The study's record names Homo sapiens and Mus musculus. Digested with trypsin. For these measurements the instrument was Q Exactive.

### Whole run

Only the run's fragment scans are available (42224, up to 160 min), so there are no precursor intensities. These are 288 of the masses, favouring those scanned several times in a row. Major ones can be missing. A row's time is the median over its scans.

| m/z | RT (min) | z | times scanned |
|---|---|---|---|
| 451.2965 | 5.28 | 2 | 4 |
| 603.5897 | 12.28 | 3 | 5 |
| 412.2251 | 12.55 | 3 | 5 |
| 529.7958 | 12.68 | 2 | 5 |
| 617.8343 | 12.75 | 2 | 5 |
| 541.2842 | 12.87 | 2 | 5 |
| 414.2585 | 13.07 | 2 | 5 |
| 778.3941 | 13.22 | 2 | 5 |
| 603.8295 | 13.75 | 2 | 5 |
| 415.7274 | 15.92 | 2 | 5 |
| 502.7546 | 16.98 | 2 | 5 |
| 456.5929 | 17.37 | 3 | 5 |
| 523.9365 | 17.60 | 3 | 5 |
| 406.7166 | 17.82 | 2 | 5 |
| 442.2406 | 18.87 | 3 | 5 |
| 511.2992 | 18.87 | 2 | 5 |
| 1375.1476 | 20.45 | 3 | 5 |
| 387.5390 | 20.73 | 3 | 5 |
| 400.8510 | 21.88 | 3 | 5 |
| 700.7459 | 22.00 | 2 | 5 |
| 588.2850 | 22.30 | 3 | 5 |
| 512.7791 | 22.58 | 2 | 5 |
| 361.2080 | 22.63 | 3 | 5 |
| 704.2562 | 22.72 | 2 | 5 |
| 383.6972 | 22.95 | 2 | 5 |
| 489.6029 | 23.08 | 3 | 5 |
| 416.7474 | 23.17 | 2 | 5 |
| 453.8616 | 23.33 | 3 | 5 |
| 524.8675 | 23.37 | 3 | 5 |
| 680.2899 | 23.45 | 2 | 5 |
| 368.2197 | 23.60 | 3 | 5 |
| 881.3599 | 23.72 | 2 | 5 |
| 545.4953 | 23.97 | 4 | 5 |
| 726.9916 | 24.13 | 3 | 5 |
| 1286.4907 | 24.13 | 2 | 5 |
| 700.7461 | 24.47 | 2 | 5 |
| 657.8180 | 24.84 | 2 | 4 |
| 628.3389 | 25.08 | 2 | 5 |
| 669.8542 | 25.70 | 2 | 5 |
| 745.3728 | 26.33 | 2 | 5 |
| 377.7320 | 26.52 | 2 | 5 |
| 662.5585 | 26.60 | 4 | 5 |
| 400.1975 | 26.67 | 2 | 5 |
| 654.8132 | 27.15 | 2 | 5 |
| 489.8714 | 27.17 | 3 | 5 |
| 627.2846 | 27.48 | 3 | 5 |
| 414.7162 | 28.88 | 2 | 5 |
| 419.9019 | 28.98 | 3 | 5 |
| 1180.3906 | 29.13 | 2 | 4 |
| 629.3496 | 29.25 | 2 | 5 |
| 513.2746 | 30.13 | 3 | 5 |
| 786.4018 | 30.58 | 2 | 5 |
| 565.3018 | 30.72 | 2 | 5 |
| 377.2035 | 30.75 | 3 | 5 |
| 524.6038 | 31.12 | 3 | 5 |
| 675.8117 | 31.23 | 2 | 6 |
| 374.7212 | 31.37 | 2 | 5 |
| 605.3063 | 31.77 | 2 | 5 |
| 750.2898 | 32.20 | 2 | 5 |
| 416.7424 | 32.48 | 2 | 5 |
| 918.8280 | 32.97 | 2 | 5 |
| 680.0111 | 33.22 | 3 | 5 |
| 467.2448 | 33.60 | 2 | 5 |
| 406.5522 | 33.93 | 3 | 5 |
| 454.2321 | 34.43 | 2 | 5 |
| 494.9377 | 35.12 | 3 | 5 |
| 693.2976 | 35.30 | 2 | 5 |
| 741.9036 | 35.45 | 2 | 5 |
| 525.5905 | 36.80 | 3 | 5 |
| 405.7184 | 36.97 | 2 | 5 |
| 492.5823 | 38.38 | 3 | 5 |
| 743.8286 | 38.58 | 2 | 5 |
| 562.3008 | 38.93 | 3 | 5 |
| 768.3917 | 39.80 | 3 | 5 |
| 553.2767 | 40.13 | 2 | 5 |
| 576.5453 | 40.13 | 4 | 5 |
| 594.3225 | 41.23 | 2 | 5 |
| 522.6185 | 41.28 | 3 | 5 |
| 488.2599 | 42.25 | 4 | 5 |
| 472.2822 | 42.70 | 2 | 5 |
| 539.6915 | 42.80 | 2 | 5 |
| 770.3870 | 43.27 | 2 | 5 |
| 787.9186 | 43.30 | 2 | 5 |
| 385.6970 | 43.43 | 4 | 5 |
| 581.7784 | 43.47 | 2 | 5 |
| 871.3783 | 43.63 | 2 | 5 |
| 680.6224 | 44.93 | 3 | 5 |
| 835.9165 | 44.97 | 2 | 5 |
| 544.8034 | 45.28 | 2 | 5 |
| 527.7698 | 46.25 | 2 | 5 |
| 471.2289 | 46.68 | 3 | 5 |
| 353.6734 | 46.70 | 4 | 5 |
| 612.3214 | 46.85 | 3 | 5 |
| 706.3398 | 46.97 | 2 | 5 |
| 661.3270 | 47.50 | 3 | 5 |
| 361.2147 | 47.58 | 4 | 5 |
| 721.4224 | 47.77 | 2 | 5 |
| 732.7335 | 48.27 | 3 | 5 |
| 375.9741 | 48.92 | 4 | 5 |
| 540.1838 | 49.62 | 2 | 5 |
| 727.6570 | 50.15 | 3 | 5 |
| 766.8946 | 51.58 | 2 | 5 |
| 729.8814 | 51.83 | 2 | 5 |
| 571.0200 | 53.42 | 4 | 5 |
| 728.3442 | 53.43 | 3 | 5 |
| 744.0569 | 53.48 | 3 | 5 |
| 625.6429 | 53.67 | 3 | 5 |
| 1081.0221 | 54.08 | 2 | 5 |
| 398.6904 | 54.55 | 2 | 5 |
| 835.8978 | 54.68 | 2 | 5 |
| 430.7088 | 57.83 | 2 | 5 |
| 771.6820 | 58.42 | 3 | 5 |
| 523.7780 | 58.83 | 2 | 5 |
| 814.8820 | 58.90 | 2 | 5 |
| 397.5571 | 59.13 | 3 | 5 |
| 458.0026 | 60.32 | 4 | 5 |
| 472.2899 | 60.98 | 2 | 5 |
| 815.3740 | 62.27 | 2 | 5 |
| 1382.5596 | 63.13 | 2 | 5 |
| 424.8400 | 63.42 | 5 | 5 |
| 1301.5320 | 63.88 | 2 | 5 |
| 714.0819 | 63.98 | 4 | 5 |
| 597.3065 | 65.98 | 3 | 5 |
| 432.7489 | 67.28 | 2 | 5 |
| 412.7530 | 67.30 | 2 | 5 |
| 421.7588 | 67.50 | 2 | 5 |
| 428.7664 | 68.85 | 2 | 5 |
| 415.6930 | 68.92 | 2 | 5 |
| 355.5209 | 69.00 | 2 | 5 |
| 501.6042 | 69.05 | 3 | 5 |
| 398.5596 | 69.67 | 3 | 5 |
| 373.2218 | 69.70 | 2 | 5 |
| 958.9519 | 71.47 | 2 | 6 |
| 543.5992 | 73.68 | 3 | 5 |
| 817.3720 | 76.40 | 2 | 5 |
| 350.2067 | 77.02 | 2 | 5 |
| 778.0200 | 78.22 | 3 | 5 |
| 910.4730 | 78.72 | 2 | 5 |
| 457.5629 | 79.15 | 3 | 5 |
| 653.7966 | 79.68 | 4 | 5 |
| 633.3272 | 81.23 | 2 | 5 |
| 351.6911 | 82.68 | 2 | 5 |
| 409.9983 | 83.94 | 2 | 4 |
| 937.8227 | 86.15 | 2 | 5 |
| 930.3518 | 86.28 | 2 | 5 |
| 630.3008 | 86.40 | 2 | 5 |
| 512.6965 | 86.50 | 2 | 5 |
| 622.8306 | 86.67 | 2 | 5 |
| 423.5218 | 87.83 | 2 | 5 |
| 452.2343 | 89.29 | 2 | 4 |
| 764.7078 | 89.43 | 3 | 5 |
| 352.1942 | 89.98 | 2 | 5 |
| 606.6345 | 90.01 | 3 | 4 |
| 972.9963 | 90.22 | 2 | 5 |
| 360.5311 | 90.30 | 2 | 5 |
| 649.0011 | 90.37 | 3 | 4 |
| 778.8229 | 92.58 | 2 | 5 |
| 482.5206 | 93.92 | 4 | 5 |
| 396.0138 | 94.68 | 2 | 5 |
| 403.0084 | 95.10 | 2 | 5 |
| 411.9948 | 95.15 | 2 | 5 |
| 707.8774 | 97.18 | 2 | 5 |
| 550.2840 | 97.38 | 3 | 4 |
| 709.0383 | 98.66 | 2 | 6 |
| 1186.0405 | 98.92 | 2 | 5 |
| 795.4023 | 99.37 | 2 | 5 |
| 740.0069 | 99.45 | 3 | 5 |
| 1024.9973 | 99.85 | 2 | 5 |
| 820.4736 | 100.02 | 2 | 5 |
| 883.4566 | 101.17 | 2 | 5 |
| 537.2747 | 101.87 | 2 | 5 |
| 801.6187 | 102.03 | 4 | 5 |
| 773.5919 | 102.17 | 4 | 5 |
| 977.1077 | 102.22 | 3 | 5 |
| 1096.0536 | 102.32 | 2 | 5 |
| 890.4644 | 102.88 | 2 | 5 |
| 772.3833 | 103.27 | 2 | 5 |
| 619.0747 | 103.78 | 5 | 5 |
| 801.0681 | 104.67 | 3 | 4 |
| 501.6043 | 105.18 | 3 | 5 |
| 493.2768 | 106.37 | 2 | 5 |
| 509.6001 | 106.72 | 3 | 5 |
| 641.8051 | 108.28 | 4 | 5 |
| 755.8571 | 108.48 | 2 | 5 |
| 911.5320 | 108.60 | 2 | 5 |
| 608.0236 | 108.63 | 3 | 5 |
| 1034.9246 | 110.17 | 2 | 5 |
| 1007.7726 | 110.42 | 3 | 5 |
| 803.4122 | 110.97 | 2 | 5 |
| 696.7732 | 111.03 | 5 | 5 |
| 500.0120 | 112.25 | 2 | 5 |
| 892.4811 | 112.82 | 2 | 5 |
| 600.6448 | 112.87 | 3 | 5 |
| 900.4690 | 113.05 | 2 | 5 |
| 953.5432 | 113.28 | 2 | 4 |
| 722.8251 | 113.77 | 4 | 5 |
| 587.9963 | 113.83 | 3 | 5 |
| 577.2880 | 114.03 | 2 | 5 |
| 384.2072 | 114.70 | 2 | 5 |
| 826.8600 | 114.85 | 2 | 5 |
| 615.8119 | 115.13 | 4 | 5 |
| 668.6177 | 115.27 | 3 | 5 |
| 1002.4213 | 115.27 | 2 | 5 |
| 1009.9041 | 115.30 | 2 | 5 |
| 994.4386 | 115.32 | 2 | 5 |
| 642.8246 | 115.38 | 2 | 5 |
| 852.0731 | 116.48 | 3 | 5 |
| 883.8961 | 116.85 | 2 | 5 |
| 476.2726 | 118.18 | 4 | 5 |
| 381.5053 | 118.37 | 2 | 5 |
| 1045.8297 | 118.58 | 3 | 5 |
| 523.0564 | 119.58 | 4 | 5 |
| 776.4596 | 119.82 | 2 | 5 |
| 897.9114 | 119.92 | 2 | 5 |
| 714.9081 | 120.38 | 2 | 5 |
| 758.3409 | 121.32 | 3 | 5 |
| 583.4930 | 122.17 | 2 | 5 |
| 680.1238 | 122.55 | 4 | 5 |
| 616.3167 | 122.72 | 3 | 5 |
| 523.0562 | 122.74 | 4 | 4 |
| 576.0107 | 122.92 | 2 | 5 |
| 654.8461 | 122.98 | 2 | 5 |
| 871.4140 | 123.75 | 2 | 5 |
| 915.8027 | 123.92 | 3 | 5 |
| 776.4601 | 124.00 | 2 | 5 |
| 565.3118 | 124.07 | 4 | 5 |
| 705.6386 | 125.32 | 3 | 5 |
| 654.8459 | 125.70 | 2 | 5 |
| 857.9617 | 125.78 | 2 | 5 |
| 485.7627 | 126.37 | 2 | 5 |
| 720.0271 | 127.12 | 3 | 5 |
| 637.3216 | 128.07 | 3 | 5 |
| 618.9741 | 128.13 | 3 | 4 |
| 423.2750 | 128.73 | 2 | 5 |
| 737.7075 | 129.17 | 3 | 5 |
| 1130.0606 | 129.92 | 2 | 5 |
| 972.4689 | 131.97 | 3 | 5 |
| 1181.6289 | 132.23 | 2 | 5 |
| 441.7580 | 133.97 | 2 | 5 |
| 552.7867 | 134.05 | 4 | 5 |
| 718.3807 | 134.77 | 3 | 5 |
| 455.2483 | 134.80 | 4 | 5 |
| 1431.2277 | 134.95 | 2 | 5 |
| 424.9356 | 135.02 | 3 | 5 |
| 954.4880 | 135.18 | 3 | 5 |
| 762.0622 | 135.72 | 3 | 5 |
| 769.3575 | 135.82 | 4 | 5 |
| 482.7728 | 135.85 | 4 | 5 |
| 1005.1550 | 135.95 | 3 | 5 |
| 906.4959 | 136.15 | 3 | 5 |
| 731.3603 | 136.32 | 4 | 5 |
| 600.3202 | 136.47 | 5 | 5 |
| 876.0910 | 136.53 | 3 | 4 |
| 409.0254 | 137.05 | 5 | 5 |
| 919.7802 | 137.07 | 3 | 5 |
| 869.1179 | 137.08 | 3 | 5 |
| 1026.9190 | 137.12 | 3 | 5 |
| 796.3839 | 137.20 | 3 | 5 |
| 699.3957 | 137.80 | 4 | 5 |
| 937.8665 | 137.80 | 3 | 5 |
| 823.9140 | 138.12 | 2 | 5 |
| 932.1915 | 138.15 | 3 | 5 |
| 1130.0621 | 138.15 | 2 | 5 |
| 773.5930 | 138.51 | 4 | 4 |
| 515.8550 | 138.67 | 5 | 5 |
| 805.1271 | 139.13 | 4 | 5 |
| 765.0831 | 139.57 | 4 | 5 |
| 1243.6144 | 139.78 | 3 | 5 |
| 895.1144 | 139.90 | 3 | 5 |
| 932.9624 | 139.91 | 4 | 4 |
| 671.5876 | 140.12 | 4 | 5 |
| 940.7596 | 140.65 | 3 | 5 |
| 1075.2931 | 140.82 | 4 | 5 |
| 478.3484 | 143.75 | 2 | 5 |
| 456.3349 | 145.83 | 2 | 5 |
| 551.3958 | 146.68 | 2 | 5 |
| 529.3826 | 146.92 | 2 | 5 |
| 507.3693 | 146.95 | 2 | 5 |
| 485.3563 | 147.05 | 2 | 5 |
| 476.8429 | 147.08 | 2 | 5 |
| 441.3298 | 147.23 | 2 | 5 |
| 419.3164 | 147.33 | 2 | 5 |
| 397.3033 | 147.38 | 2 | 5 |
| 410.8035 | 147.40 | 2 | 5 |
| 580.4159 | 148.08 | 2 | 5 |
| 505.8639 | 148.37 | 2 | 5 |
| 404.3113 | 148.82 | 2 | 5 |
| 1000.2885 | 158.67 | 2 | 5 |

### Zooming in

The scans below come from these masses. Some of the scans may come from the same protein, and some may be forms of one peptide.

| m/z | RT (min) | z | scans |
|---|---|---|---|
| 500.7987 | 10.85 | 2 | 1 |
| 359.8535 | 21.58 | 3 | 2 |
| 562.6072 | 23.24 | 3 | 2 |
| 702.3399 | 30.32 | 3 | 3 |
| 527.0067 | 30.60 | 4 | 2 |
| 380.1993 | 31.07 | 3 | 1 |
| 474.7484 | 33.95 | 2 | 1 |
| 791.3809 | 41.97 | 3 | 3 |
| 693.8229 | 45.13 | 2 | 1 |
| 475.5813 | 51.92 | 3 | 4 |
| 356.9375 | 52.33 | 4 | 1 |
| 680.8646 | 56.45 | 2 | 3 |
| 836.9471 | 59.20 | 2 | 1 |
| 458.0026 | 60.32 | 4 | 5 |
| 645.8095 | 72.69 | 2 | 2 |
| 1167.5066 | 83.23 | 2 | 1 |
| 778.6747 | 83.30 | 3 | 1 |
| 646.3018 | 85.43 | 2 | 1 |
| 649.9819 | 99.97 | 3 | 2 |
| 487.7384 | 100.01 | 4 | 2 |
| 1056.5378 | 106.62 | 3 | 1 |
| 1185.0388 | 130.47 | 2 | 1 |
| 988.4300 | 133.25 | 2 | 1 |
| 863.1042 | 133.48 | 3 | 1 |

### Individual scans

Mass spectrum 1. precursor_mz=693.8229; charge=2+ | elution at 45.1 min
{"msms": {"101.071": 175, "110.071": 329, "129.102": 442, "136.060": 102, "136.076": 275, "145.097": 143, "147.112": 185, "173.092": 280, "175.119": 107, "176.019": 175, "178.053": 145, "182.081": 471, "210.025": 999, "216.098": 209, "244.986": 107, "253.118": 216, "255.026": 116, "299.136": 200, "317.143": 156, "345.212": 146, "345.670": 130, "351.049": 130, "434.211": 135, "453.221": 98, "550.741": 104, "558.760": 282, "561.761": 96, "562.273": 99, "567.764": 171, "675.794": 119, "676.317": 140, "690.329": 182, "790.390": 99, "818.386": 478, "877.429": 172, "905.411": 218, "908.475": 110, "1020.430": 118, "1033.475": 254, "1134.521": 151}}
Peaks accounted for:
y1 +Y	182.081
y2 +A	253.118
b4	434.211
b5 +Q	562.273
b6 +Q	690.329
b6²⁺	345.670
b7 +Q	818.386
b8 +S	905.411
b8²⁺	453.221
b9 +Q	1033.475
b10 +T	1134.521
b10²⁺	567.764
b10-H2O²⁺	558.760
a7	790.390
a8	877.429
internal SQT-H2O	299.136
internal SQT	317.143
Q immonium	101.071
Y immonium	136.076
Sequence: GGYRQQQSQTAY
Confidence: very strong
Source protein: Eukaryotic translation initiation factor 3 subunit C-like protein (EIF3CL, B5ME19) (or a close relative)

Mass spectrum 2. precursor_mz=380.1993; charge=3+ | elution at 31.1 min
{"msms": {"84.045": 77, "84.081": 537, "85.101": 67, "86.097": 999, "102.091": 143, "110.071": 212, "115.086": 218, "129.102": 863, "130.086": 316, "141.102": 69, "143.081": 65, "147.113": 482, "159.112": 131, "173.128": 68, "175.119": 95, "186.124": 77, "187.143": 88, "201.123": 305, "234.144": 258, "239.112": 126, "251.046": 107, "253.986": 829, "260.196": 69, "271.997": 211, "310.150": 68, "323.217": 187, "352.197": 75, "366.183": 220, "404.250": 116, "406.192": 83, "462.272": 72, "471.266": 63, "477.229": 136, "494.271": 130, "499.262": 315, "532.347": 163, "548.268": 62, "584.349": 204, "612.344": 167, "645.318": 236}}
Peaks accounted for:
y1 +K	147.113
y2 +S	234.144
y4 +GD	406.192
y5 +A	477.229
y6 +A	548.268
y7 +P	645.318
b2 +AA	143.081
b5 +THI	494.271
y1-H2O	129.102
y1-NH3	130.086
a2	115.086
internal ATH	310.150
internal THI	352.197
K-NH3 immonium	84.081
L/I immonium	86.097
H immonium	110.071
Sequence: AATHIPAAGDSK
Confidence: very strong
Source protein: Band 4.1-like protein 5 (EPB41L5, Q9HCM4)

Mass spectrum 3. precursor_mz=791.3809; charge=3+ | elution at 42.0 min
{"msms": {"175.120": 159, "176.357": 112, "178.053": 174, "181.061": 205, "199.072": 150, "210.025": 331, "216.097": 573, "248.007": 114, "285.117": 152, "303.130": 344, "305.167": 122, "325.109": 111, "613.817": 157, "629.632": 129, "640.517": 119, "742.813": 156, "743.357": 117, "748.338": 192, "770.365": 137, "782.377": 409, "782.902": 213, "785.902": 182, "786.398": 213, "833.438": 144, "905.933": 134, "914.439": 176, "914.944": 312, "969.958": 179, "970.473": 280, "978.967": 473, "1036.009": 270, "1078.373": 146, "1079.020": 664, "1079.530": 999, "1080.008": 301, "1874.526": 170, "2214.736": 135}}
Peaks accounted for:
y7	833.438
y10²⁺ +KQH	613.817
y13²⁺ +SQE	785.902
y15²⁺ +QE	914.439
y16²⁺ +E	978.967
y18²⁺ +SI	1079.020
b2 +SQ	216.097
b3 +S	303.130
b13²⁺	770.365
y15-NH3²⁺	905.933
y16-H2O²⁺	969.958
y16-NH3²⁺	970.473
b2-NH3	199.072
b3-H2O	285.117
y13²⁺ 13C	786.398
y15²⁺ 13C	914.944
y18²⁺ 13C	1079.530
Sequence: SQSIEQESQEKQHKNKDETV
Confidence: strong
Source protein: Pre-mRNA-splicing factor 38B (PRPF38B, Q5VTL8)

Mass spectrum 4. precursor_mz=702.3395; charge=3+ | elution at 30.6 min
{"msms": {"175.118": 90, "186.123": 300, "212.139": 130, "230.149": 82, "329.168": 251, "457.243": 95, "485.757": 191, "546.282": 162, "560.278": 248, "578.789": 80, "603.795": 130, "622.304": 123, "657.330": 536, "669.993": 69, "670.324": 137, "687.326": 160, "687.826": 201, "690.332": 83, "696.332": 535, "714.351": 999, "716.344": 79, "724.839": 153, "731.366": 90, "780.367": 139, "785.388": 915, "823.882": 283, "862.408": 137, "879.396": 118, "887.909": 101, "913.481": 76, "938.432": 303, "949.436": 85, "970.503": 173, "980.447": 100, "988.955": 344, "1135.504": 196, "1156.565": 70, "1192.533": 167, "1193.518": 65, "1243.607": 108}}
Peaks accounted for:
y1 +R	175.118
y6	560.278
y7 +P	657.330
y7²⁺	329.168
y8 +G	714.351
y9 +A	785.388
y10 +K	913.481
y10²⁺	457.243
y11 +G	970.503
y11²⁺	485.757
y13 +GE	1156.565
y13²⁺	578.789
y14 +S	1243.607
y14²⁺	622.304
y15²⁺ +M	687.826
y17²⁺ +GQ	780.367
y18²⁺ +S	823.882
y19²⁺ +Q	887.909
y20²⁺ +T	938.432
y21²⁺ +T	988.955
b2 +KT	230.149
b5 +TQS	546.282
b7 +GQ	731.366
b8 +M	862.408
b9 +S	949.436
b11 +GE	1135.504
b12 +G	1192.533
b14²⁺ +KA	696.332
b15²⁺ +G	724.839
y19-NH3²⁺	879.396
y21-NH3²⁺	980.447
b2-H2O	212.139
b14-H2O²⁺	687.326
internal GK	186.123
Sequence: KTTQSGQMSGEGKAGPPGGSSR
Confidence: very strong
Source protein: Cleavage and polyadenylation specificity factor subunit 6 (CPSF6, Q16630)

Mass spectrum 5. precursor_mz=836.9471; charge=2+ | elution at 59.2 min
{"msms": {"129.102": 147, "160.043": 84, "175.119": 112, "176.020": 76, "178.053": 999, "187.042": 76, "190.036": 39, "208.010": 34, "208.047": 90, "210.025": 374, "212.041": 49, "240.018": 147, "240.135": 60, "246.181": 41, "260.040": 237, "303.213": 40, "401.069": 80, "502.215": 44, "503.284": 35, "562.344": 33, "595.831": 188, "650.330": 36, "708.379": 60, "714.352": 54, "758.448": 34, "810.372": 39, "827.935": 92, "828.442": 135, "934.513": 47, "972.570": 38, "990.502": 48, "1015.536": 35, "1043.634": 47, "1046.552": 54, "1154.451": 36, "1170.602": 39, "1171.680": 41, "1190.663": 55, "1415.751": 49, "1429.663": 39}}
Peaks accounted for:
y1 +R	175.119
y2 +K	303.213
y6	758.448
y10	1171.680
y12 +ED	1415.751
y12²⁺	708.379
b4	502.215
b2-H2O	240.135
prec-H2O²⁺	827.935
prec-NH3²⁺	828.442
Sequence: KEEDQATLVEQVKR
Confidence: very strong
Source protein: Serine/Arginine-related protein 53 (RSRC1, Q96IZ7)

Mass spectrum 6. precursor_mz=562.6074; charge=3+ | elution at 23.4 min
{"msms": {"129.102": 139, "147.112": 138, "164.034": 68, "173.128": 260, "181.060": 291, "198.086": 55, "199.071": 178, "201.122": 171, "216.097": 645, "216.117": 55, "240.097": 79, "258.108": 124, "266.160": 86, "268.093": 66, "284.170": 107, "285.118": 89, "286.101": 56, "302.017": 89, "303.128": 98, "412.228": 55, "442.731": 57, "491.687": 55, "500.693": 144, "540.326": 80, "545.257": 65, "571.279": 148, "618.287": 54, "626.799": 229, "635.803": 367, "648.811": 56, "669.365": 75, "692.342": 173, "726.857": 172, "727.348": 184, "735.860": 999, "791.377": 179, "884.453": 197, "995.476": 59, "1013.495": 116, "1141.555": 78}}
Compared with scan 3, the neutral mass is about 686.32 Da lighter. The peaks in common include scan 3's b2 and b3. Shifted by that mass, divided by the ion's charge: that scan's y7 to 147.112 (y1 here), y13²⁺ to 442.731 (y7²⁺ here), y15²⁺ to 571.279 (y9²⁺ here), y16²⁺ to 635.803 (y10²⁺ here), y18²⁺ to 735.860 (y12²⁺ here).
Peaks accounted for:
y1 +K	147.112
y2 +H	284.170
y3 +Q	412.228
y4 +K	540.326
y5 +E	669.365
y7 +SQ	884.453
y7²⁺	442.731
y8 +E	1013.495
y9 +Q	1141.555
y9²⁺	571.279
y10²⁺ +E	635.803
y11²⁺ +I	692.342
y12²⁺ +S	735.860
b2 +SQ	216.097
b3 +S	303.128
b5 +IE	545.257
y1-H2O	129.102
y2-H2O	266.160
y8-H2O	995.476
y10-H2O²⁺	626.799
y12-H2O²⁺	726.857
y12-NH3²⁺	727.348
y13-NH3²⁺	791.377
b2-H2O	198.086
b2-NH3	199.071
b3-H2O	285.118
b3-NH3	286.101
internal SI-CO	173.128
internal SI	201.122
internal EQ-H2O	240.097
internal EQ	258.108
Sequence: SQSIEQESQEKQHK
Confidence: very strong
Source protein: Pre-mRNA-splicing factor 38B (PRPF38B, Q5VTL8)

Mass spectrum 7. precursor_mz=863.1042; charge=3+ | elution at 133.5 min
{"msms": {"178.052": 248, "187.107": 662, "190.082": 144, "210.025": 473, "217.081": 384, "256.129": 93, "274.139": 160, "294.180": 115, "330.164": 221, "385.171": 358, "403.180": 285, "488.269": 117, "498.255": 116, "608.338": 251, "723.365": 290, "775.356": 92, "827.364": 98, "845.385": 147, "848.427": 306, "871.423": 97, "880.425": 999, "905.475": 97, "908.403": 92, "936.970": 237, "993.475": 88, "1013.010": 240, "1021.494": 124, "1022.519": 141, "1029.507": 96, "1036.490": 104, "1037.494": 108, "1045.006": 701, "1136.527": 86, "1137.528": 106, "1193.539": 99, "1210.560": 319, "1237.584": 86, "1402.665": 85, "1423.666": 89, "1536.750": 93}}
Peaks accounted for: -
Sequence: not identified

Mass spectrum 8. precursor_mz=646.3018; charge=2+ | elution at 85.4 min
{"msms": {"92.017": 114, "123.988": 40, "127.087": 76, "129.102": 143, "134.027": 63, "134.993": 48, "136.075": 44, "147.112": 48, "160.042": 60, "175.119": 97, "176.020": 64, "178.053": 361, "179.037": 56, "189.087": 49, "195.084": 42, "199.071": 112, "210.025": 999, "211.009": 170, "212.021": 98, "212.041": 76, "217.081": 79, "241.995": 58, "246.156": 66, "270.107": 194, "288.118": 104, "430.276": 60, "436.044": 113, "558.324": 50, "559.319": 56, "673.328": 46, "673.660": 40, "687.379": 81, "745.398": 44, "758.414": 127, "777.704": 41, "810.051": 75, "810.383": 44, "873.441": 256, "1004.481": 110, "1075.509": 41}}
Peaks accounted for:
y1 +R	175.119
y2 +A	246.156
y4 +AL	430.276
y5 +E	559.319
y6 +Q	687.379
y7 +A	758.414
y8 +D	873.441
y9 +M	1004.481
y10 +A	1075.509
b2 +N[Deamidated]T	217.081
b3 +A	288.118
b2-H2O	199.071
b3-H2O	270.107
a2	189.087
Sequence: N[Deamidated]TAMDAQEALAR
Confidence: very strong
Source protein: Arginine/serine-rich coiled-coil protein 2 (RSRC2, Q7L4I2)

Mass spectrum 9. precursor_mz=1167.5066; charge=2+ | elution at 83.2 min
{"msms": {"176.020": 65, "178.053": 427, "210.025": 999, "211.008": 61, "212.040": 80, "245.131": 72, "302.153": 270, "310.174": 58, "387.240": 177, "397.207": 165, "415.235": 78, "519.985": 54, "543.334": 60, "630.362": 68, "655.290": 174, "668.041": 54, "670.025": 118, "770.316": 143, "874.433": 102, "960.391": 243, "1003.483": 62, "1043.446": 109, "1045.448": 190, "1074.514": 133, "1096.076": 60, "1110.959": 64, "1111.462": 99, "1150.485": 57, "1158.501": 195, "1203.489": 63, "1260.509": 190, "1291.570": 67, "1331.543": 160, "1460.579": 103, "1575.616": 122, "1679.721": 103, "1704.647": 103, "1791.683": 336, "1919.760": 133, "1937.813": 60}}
Peaks accounted for:
y2 +YK	310.174
y3 +S	397.207
y5 +EE	655.290
y6 +D	770.316
y9 +SSV	1043.446
y10 +C[Carbamidomethyl]	1203.489
y11 +G	1260.509
y12 +A	1331.543
y13 +E	1460.579
y14 +D	1575.616
y15 +E	1704.647
y16 +S	1791.683
y17 +K	1919.760
y17²⁺	960.391
y19²⁺ +GI	1045.448
y20²⁺ +M	1110.959
b2 +LM	245.131
b3 +G	302.153
b4 +I	415.235
b5 +K	543.334
b6 +S	630.362
b8 +ED	874.433
b9 +E	1003.483
b10 +A	1074.514
b12 +GC[Carbamidomethyl]	1291.570
b16	1679.721
b18 +EE	1937.813
a4	387.240
prec-H2O²⁺	1158.501
y20²⁺ 13C	1111.462
Sequence: LMGIKSEDEAGC[Carbamidomethyl]SSVDEESYK
Confidence: very strong
Source protein: Arginine/serine-rich coiled-coil protein 2 (RSRC2, Q7L4I2)

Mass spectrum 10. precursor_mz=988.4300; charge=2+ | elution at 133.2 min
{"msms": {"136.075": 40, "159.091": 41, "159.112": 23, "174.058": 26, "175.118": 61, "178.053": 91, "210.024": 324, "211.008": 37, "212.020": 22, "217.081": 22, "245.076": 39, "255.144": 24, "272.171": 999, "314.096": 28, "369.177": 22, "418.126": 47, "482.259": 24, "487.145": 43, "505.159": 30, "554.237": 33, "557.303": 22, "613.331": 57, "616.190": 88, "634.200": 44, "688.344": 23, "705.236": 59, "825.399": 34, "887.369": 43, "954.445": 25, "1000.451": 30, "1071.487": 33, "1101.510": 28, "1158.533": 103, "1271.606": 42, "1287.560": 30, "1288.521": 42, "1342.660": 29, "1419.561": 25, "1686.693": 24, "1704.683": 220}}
Peaks accounted for:
y1 +R	175.118
y2 +P	272.171
y5 +GLD	557.303
y6 +M	688.344
y7 +H	825.399
y8 +E	954.445
y9 +F	1101.510
y10 +G	1158.533
y11 +L	1271.606
y12 +A	1342.660
b1 +[Acetyl]-M	174.058
b3 +ED	418.126
b4 +S	505.159
b5 +E	634.200
b6 +A	705.236
b11	1288.521
b12 +M	1419.561
b15 +GLD	1704.683
y2-NH3	255.144
b4-H2O	487.145
b5-H2O	616.190
internal SE	217.081
internal ED	245.076
Sequence: [Acetyl]-MEDSEALGFEHMGLDPR
Confidence: very strong
Source protein: Probable ATP-dependent RNA helicase DDX56 (DDX56, Q9NY93)

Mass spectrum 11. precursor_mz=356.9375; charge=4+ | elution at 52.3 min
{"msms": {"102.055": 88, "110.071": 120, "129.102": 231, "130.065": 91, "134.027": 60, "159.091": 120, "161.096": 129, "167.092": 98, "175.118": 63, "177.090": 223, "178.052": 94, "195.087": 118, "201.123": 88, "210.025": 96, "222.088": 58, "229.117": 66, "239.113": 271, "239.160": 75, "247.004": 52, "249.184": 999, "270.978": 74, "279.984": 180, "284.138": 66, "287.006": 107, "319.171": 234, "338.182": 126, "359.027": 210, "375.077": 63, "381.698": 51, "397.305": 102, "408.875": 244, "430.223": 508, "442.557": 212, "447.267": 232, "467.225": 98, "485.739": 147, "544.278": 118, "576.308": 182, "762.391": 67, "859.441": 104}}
Peaks accounted for:
y1 +R	175.118
y3 +GS	319.171
y4 +K	447.267
y5 +E	576.308
y6 +W	762.391
y6²⁺	381.698
y7 +P	859.441
y7²⁺	430.223
y9²⁺ +VE	544.278
y10³⁺ +H	408.875
y11³⁺ +T	442.557
b2 +VT	201.123
b3 +H	338.182
y8-H2O²⁺	485.739
internal VE	229.117
internal TH	239.113
internal PW	284.138
internal THVE	467.225
E immonium	102.055
H immonium	110.071
W immonium	159.091
Sequence: VTHVEPWEKGSR
Confidence: very strong
Source protein: Pre-mRNA-splicing factor 38B (PRPF38B, Q5VTL8)

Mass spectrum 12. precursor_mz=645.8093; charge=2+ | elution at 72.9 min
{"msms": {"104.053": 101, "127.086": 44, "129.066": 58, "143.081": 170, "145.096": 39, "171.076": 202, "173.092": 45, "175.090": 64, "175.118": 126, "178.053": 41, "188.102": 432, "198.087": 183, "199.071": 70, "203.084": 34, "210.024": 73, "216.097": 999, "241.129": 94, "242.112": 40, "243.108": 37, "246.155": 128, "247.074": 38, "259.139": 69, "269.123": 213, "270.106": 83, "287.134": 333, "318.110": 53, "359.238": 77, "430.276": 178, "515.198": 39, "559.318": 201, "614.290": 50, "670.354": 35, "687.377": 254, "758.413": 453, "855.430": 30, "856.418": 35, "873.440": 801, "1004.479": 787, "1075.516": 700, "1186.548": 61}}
Compared with scan 8, this peptide measures about 0.98 Da lighter. Recurring here: scan 8's y2, y4, y5, y6, y7, y8, y9 and y10. Moved by the same mass: scan 8's b2 to 216.097, b3 to 287.134.
Peaks accounted for:
y1 +R	175.118
y2 +A	246.155
y3 +L	359.238
y4 +A	430.276
y5 +E	559.318
y6 +Q	687.377
y7 +A	758.413
y8 +D	873.440
y9 +M	1004.479
y10 +A	1075.516
b2 +NT	216.097
b3 +A	287.134
y6-NH3	670.354
y8-H2O	855.430
y8-NH3	856.418
b2-H2O	198.087
b2-NH3	199.071
b3-H2O	269.123
b3-NH3	270.106
a2	188.102
a3	259.139
internal TA-CO	145.096
internal TA	173.092
internal AM-CO	175.090
internal AM	203.084
internal MD	247.074
internal AMD	318.110
M immonium	104.053
Sequence: NTAMDAQEALAR
Confidence: very strong
Source protein: Arginine/serine-rich coiled-coil protein 2 (RSRC2, Q7L4I2)

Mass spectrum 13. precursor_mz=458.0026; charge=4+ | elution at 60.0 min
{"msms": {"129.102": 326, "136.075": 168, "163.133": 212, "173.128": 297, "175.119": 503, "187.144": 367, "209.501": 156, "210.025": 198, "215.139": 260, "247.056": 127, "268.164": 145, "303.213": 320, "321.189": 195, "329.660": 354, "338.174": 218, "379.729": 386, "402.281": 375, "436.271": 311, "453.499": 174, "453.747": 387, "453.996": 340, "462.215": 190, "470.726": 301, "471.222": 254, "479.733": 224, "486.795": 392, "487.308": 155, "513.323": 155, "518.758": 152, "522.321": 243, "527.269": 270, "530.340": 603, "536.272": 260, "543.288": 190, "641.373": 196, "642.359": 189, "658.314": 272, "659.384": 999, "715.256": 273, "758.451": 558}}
Compared with scan 5, the neutral mass is about 156.10 Da heavier. Recurring here: scan 5's y1, y2 and y6. Moved by the same mass: scan 5's b4 to 658.314 (b5 here).
Peaks accounted for:
y1 +R	175.119
y2 +K	303.213
y3 +V	402.281
y4 +Q	530.340
y5 +E	659.384
y6 +V	758.451
y6²⁺	379.729
y7²⁺ +L	436.271
y8²⁺ +T	486.795
b4	543.288
b5 +D	658.314
b5²⁺	329.660
b8²⁺ +QAT	479.733
b9²⁺ +L	536.272
y5-H2O	641.373
y5-NH3	642.359
y5-H2O²⁺	321.189
b8-H2O²⁺	470.726
b8-NH3²⁺	471.222
b9-H2O²⁺	527.269
prec-H2O⁴⁺	453.499
prec-NH3⁴⁺	453.747
internal TL-CO	187.144
internal TL	215.139
prec-NH3⁴⁺ 13C	453.996
Sequence: RKEEDQATLVEQVKR
Confidence: very strong
Source protein: Serine/Arginine-related protein 53 (RSRC1, Q96IZ7)

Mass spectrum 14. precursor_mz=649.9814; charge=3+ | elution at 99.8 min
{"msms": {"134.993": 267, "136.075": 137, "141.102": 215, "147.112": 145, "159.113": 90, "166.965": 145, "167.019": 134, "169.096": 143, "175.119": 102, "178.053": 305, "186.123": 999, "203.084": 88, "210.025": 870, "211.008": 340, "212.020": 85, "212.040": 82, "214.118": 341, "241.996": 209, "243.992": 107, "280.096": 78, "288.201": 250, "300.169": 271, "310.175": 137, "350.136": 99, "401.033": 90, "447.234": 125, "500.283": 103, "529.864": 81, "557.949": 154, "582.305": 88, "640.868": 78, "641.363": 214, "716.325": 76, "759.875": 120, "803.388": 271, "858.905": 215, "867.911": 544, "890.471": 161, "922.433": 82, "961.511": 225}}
Peaks accounted for:
y1 +K	147.112
y2 +Y	310.175
y3 +H	447.234
y7	890.471
y8 +A	961.511
y13²⁺	759.875
y14²⁺ +S	803.388
y15²⁺ +E	867.911
b2 +NV	214.118
y15-H2O²⁺	858.905
a2	186.123
Y immonium	136.075
Sequence: NVESGEEELASKLDHYK
Confidence: very strong
Source protein: Serine/threonine-protein phosphatase PGAM5, mitochondrial (PGAM5, Q96HS1)

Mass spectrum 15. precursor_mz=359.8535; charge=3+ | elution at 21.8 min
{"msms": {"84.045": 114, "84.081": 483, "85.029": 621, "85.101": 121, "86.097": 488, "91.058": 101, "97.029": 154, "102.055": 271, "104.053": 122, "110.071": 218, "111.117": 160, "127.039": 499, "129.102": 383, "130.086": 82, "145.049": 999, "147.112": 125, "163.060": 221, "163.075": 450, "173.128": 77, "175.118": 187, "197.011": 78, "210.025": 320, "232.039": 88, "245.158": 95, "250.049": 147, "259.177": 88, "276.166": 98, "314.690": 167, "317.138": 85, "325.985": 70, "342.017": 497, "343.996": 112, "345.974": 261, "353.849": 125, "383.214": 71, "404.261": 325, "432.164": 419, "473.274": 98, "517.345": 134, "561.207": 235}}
Peaks accounted for:
y1 +K	147.112
y3 +TR	404.261
y4 +L	517.345
y4²⁺	259.177
b2 +RC[Carbamidomethyl]	317.138
b3 +D	432.164
b4 +E	561.207
y1-H2O	129.102
y1-NH3	130.086
y5-H2O²⁺	314.690
prec-H2O³⁺	353.849
E-H2O immonium	84.045
K-NH3 immonium	84.081
L/I immonium	86.097
E immonium	102.055
Sequence: RC[Carbamidomethyl]DELTRK
Confidence: very strong
Source protein: Probable ATP-dependent RNA helicase DDX5 (DDX5, P17844)

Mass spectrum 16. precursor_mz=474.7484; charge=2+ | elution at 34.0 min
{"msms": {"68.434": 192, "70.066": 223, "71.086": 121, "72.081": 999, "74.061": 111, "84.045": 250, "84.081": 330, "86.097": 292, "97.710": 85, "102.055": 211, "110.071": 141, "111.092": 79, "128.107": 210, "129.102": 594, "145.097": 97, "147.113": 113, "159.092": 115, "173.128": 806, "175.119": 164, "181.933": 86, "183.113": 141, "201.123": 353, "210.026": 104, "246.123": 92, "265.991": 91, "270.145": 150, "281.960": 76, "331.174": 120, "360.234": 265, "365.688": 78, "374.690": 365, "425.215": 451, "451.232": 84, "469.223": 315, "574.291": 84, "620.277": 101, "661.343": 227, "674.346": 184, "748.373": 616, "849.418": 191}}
Peaks accounted for:
y1 +K	147.113
y3 +GR	360.234
y5 +WD	661.343
y5²⁺	331.174
y6 +S	748.373
y6²⁺	374.690
y7 +T	849.418
y7²⁺	425.215
b2 +VT	201.123
y1-H2O	129.102
y6-H2O²⁺	365.688
b2-H2O	183.113
b3-H2O	270.145
a2	173.128
V immonium	72.081
T immonium	74.061
K-NH3 immonium	84.081
W immonium	159.092
Sequence: VTSWDGRK
Confidence: strong
Source protein: 5-cytosine rRNA methyltransferase NSUN4 (NSUN4, Q96CB9)

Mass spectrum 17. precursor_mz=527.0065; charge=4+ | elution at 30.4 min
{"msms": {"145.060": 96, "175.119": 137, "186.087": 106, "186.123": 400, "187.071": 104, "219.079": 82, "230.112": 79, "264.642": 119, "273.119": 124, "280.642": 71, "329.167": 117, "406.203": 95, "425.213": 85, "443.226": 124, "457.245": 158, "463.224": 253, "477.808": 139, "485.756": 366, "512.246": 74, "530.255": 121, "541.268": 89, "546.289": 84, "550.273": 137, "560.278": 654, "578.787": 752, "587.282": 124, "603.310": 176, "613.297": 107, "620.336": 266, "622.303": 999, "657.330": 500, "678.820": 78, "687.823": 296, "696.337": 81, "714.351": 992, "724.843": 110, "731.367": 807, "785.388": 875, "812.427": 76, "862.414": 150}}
The same neutral mass as scan 4, in a different charge state and at about the same time. Recurring here: that scan's y7²⁺, y8, y9, y10²⁺, y11²⁺, y13²⁺, y14²⁺ and y15²⁺.
Peaks accounted for:
y1 +R	175.119
y4 +GSS	406.203
y5 +G	463.224
y6 +P	560.278
y6²⁺	280.642
y7 +P	657.330
y7²⁺	329.167
y8 +G	714.351
y9 +A	785.388
y10²⁺ +K	457.245
y11²⁺ +G	485.756
y12²⁺ +E	550.273
y13²⁺ +G	578.787
y14²⁺ +S	622.303
y15²⁺ +M	687.823
b5	546.289
b6 +G	603.310
b7 +Q	731.367
b8 +M	862.414
b14²⁺	696.337
b15²⁺ +G	724.843
y12-H2O²⁺	541.268
y14-H2O²⁺	613.297
y15-H2O²⁺	678.820
b5-H2O²⁺	264.642
internal SG	145.060
internal GQ	186.087
internal GK	186.123
internal GE	187.071
internal MS	219.079
internal TQ	230.112
internal QSG	273.119
Sequence: KTTQSGQMSGEGKAGPPGGSSR
Confidence: very strong
Source protein: Cleavage and polyadenylation specificity factor subunit 6 (CPSF6, Q16630)

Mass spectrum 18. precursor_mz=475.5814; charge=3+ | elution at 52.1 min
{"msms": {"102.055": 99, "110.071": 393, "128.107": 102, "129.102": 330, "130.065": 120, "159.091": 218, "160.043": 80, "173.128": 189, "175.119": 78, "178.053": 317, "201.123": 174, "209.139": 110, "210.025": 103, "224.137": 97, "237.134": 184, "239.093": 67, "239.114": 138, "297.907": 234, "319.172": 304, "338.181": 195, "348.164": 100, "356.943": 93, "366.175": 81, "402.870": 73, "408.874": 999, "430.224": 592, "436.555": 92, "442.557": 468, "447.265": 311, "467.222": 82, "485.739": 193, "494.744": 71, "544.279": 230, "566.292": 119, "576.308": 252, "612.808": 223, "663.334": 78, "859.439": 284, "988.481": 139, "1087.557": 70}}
The same neutral mass as scan 11, in a different charge state and at about the same time. Recurring here: that scan's y3, y4, y5, y7, y7²⁺, y9²⁺, y10³⁺ and y11³⁺.
Peaks accounted for:
y1 +R	175.119
y3 +GS	319.172
y4 +K	447.265
y4²⁺	224.137
y5 +E	576.308
y7 +PW	859.439
y7²⁺	430.224
y8 +E	988.481
y8²⁺	494.744
y9 +V	1087.557
y9²⁺	544.279
y10²⁺ +H	612.808
y10³⁺	408.874
y11³⁺ +T	442.557
b2 +VT	201.123
b3 +H	338.181
b5 +VE	566.292
y8-H2O²⁺	485.739
a2	173.128
internal HV-CO	209.139
internal HV	237.134
internal TH	239.114
internal HVE-H2O	348.164
internal HVE	366.175
internal THVE	467.222
E immonium	102.055
H immonium	110.071
W immonium	159.091
Sequence: VTHVEPWEKGSR
Confidence: very strong
Source protein: Pre-mRNA-splicing factor 38B (PRPF38B, Q5VTL8)

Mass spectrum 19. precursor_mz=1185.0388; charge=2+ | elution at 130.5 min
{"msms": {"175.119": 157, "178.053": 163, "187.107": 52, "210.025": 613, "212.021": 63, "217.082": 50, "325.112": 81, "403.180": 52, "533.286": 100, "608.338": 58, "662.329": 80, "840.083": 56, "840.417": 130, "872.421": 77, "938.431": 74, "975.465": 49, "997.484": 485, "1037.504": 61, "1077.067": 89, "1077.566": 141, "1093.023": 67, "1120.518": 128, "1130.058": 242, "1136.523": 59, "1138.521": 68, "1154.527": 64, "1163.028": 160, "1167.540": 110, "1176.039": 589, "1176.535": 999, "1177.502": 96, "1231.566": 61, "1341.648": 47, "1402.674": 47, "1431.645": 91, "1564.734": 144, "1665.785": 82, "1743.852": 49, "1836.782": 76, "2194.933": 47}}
Peaks accounted for:
y1 +R	175.119
y4 +IMN	533.286
y5 +E	662.329
y7 +FE	938.431
y9 +AE	1138.521
y13	1564.734
y14 +T	1665.785
y17²⁺ +TAR	997.484
y19²⁺ +MD	1120.518
b11	1231.566
b13 +AE	1431.645
b16 +FEE	1836.782
b19 +IMN	2194.933
y3-NH3	403.180
prec-H2O²⁺	1176.039
prec-NH3²⁺	1176.535
internal DT	217.082
Sequence: EMDTARTPLSEAEFEEIMNR
Confidence: strong
Source protein: Cleavage and polyadenylation specificity factor subunit 6 (CPSF6, Q16630)

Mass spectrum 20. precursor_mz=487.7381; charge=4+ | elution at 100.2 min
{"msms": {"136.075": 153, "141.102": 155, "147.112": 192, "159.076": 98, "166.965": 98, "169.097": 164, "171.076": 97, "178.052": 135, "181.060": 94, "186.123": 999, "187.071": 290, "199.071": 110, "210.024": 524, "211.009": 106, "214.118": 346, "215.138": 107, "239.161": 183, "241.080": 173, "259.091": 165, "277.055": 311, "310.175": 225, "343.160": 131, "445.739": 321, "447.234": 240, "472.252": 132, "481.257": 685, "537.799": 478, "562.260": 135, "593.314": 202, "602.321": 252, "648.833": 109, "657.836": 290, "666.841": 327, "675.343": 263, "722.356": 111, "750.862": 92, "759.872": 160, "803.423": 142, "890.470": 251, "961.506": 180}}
The same neutral mass as scan 14, in a different charge state and at about the same time. Recurring here: that scan's b2, y1, y2, y3, y7, y8 and y13²⁺.
Peaks accounted for:
y1 +K	147.112
y2 +Y	310.175
y3 +H	447.234
y4 +D	562.260
y5 +L	675.343
y7 +SK	890.470
y7²⁺	445.739
y8 +A	961.506
y8²⁺	481.257
y9²⁺ +L	537.799
y10²⁺ +E	602.321
y11²⁺ +E	666.841
y13²⁺ +GE	759.872
b2 +NV	214.118
b3 +E	343.160
y8-H2O²⁺	472.252
y10-H2O²⁺	593.314
y11-H2O²⁺	657.836
y12-H2O²⁺	722.356
y13-H2O²⁺	750.862
a2	186.123
internal AS	159.076
internal GE	187.071
internal EE-H2O	241.080
internal EE	259.091
Y immonium	136.075
Sequence: NVESGEEELASKLDHYK
Confidence: very strong
Source protein: Serine/threonine-protein phosphatase PGAM5, mitochondrial (PGAM5, Q96HS1)

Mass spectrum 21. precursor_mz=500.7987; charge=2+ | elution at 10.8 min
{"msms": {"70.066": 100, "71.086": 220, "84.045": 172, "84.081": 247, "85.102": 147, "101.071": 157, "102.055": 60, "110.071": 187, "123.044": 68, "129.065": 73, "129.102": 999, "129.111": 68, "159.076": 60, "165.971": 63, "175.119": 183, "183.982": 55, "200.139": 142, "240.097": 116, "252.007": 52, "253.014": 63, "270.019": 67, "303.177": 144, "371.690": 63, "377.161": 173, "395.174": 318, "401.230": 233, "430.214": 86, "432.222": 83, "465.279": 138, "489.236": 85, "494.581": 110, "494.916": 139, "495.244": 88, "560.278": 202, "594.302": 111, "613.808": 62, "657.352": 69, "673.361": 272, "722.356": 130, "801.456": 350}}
Peaks accounted for:
y1 +R	175.119
y2 +Q	303.177
y3 +E	432.222
y4 +Q	560.278
y5 +L	673.361
y6 +K	801.456
y6²⁺	401.230
y7²⁺ +K	465.279
b2 +AK	200.139
E-H2O immonium	84.045
K-NH3 immonium	84.081
Q immonium	101.071
E immonium	102.055
Sequence: AKKLQEQR
Confidence: very strong
Source protein: Arginine/serine-rich coiled-coil protein 2 (RSRC2, Q7L4I2)

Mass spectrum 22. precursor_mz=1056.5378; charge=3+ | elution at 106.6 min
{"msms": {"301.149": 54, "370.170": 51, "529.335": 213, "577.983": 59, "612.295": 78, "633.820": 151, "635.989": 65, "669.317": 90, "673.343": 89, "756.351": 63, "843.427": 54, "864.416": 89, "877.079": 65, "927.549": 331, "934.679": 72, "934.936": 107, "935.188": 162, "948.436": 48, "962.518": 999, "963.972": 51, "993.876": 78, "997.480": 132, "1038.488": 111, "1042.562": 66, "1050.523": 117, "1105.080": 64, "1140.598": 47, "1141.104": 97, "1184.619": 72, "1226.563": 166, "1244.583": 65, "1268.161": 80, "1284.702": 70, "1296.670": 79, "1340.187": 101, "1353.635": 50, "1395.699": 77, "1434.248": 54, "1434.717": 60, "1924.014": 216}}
Peaks accounted for:
y5	529.335
y9	927.549
y12 +EID	1284.702
y18	1924.014
y18²⁺	962.518
y21²⁺ +VAD	1105.080
y22²⁺ +A	1140.598
y25²⁺ +PAS	1268.161
y26²⁺ +G	1296.670
y27²⁺ +S	1340.187
b3 +QAT	301.149
b14	1244.583
b4-H2O	370.170
b14-H2O	1226.563
prec-H2O³⁺	1050.523
y22²⁺ 13C	1141.104
Sequence: QATSTSGPASAVADPPSTEKEIDPTSIPTAIK
Confidence: strong
Source protein: Serine/Arginine-related protein 53 (RSRC1, Q96IZ7)

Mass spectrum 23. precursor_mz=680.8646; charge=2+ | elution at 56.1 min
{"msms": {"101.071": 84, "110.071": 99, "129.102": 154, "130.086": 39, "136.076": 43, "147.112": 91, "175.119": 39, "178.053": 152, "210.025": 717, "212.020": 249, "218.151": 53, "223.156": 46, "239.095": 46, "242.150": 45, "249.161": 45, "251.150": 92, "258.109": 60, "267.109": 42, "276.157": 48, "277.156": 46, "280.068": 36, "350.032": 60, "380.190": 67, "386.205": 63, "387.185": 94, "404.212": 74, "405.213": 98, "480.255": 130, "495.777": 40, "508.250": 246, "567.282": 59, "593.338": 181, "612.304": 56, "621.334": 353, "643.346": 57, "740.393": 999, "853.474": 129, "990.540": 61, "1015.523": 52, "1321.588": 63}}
Peaks accounted for:
y1 +K	147.112
y2 +A	218.151
y6	643.346
y7 +P	740.393
y8 +L	853.474
y9 +H	990.540
y9²⁺	495.777
b3 +AGL	242.150
b5 +EH	508.250
b6 +L	621.334
b10	1015.523
y1-H2O	129.102
y1-NH3	130.086
a2	101.071
a5	480.255
a6	593.338
internal HL-CO	223.156
internal HL	251.150
internal EQ	258.109
internal EH	267.109
internal LEH	380.190
H immonium	110.071
Sequence: AGLEHLPPAEQAK
Confidence: very strong
Source protein: Serine/Arginine-related protein 53 (RSRC1, Q96IZ7)

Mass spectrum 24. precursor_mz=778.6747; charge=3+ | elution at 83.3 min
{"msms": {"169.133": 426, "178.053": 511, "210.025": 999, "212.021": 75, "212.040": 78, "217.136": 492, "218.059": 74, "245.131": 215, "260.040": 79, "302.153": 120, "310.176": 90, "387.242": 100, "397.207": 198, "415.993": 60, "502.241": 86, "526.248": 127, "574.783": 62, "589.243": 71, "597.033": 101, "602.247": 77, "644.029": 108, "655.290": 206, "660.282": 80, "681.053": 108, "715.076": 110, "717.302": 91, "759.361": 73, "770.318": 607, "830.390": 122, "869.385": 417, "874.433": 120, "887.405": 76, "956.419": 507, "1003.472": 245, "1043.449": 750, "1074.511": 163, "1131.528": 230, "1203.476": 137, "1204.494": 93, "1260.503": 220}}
Same neutral mass as scan 9, in a different charge state and at about the same time. Shared peaks include scan 9's b10, y2, y3, y5, y6, y9, y10 and y11.
Peaks accounted for:
y2 +YK	310.176
y3 +S	397.207
y4 +E	526.248
y5 +E	655.290
y6 +D	770.318
y7 +V	869.385
y8 +S	956.419
y9 +S	1043.449
y10 +C[Carbamidomethyl]	1203.476
y10²⁺	602.247
y11 +G	1260.503
b2 +LM	245.131
b3 +G	302.153
b8	874.433
b9 +E	1003.472
b9²⁺	502.241
b10 +A	1074.511
b11 +G	1131.528
a2	217.136
internal GC[Carbamidomethyl]	218.059
Sequence: LMGIKSEDEAGC[Carbamidomethyl]SSVDEESYK
Confidence: very strong
Source protein: Arginine/serine-rich coiled-coil protein 2 (RSRC2, Q7L4I2)

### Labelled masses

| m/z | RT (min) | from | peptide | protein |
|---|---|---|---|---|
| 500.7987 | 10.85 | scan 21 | AKKLQEQR | RSRC2 |
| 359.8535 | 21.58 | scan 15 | RC[Carbamidomethyl]DELTRK | DDX5 |
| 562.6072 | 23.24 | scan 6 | SQSIEQESQEKQHK | PRPF38B |
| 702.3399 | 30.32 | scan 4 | KTTQSGQMSGEGKAGPPGGSSR | CPSF6 |
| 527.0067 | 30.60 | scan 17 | KTTQSGQMSGEGKAGPPGGSSR | CPSF6 |
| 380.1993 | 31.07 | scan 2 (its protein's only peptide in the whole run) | AATHIPAAGDSK | EPB41L5 (rests on one peptide) |
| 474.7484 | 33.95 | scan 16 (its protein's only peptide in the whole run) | VTSWDGRK | NSUN4 (rests on one peptide) |
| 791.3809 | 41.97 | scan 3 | SQSIEQESQEKQHKNKDETV | PRPF38B |
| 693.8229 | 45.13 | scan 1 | GGYRQQQSQTAY | EIF3CL (or a close relative) |
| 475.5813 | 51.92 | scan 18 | VTHVEPWEKGSR | PRPF38B |
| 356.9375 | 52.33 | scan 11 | VTHVEPWEKGSR | PRPF38B |
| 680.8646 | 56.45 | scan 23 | AGLEHLPPAEQAK | RSRC1 |
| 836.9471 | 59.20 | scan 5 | KEEDQATLVEQVKR | RSRC1 |
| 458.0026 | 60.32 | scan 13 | RKEEDQATLVEQVKR | RSRC1 |
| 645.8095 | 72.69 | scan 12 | NTAMDAQEALAR | RSRC2 |
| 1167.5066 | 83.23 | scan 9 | LMGIKSEDEAGC[Carbamidomethyl]SSVDEESYK | RSRC2 |
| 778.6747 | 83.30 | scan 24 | LMGIKSEDEAGC[Carbamidomethyl]SSVDEESYK | RSRC2 |
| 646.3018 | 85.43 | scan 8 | N[Deamidated]TAMDAQEALAR | RSRC2 |
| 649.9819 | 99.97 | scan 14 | NVESGEEELASKLDHYK | PGAM5 |
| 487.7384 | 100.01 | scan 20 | NVESGEEELASKLDHYK | PGAM5 |
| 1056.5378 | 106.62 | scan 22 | QATSTSGPASAVADPPSTEKEIDPTSIPTAIK | RSRC1 |
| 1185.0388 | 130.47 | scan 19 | EMDTARTPLSEAEFEEIMNR | CPSF6 |
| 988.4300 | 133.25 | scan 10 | [Acetyl]-MEDSEALGFEHMGLDPR | DDX56 |
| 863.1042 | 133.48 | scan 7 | unassigned | - |

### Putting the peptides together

- Scans 3, 6, 11 and 18: 3 peptides of Pre-mRNA-splicing factor 38B (PRPF38B, Q5VTL8). These scans cover residues 93-104 and 527-546 of its 546 residues.
- Scans 4, 17 and 19: 2 peptides of Cleavage and polyadenylation specificity factor subunit 6 (CPSF6, Q16630). These scans cover residues 173-194 and 401-420 of its 551 residues.
- Scans 5, 13, 22 and 23: 4 peptides of Serine/Arginine-related protein 53 (RSRC1, Q96IZ7). These scans cover residues 172-184, 214-228 and 262-293 of its 334 residues.
- Scans 8, 9, 12, 21 and 24: 3 peptides of Arginine/serine-rich coiled-coil protein 2 (RSRC2, Q7L4I2). These scans cover residues 230-241, 246-253 and 371-391 of its 434 residues.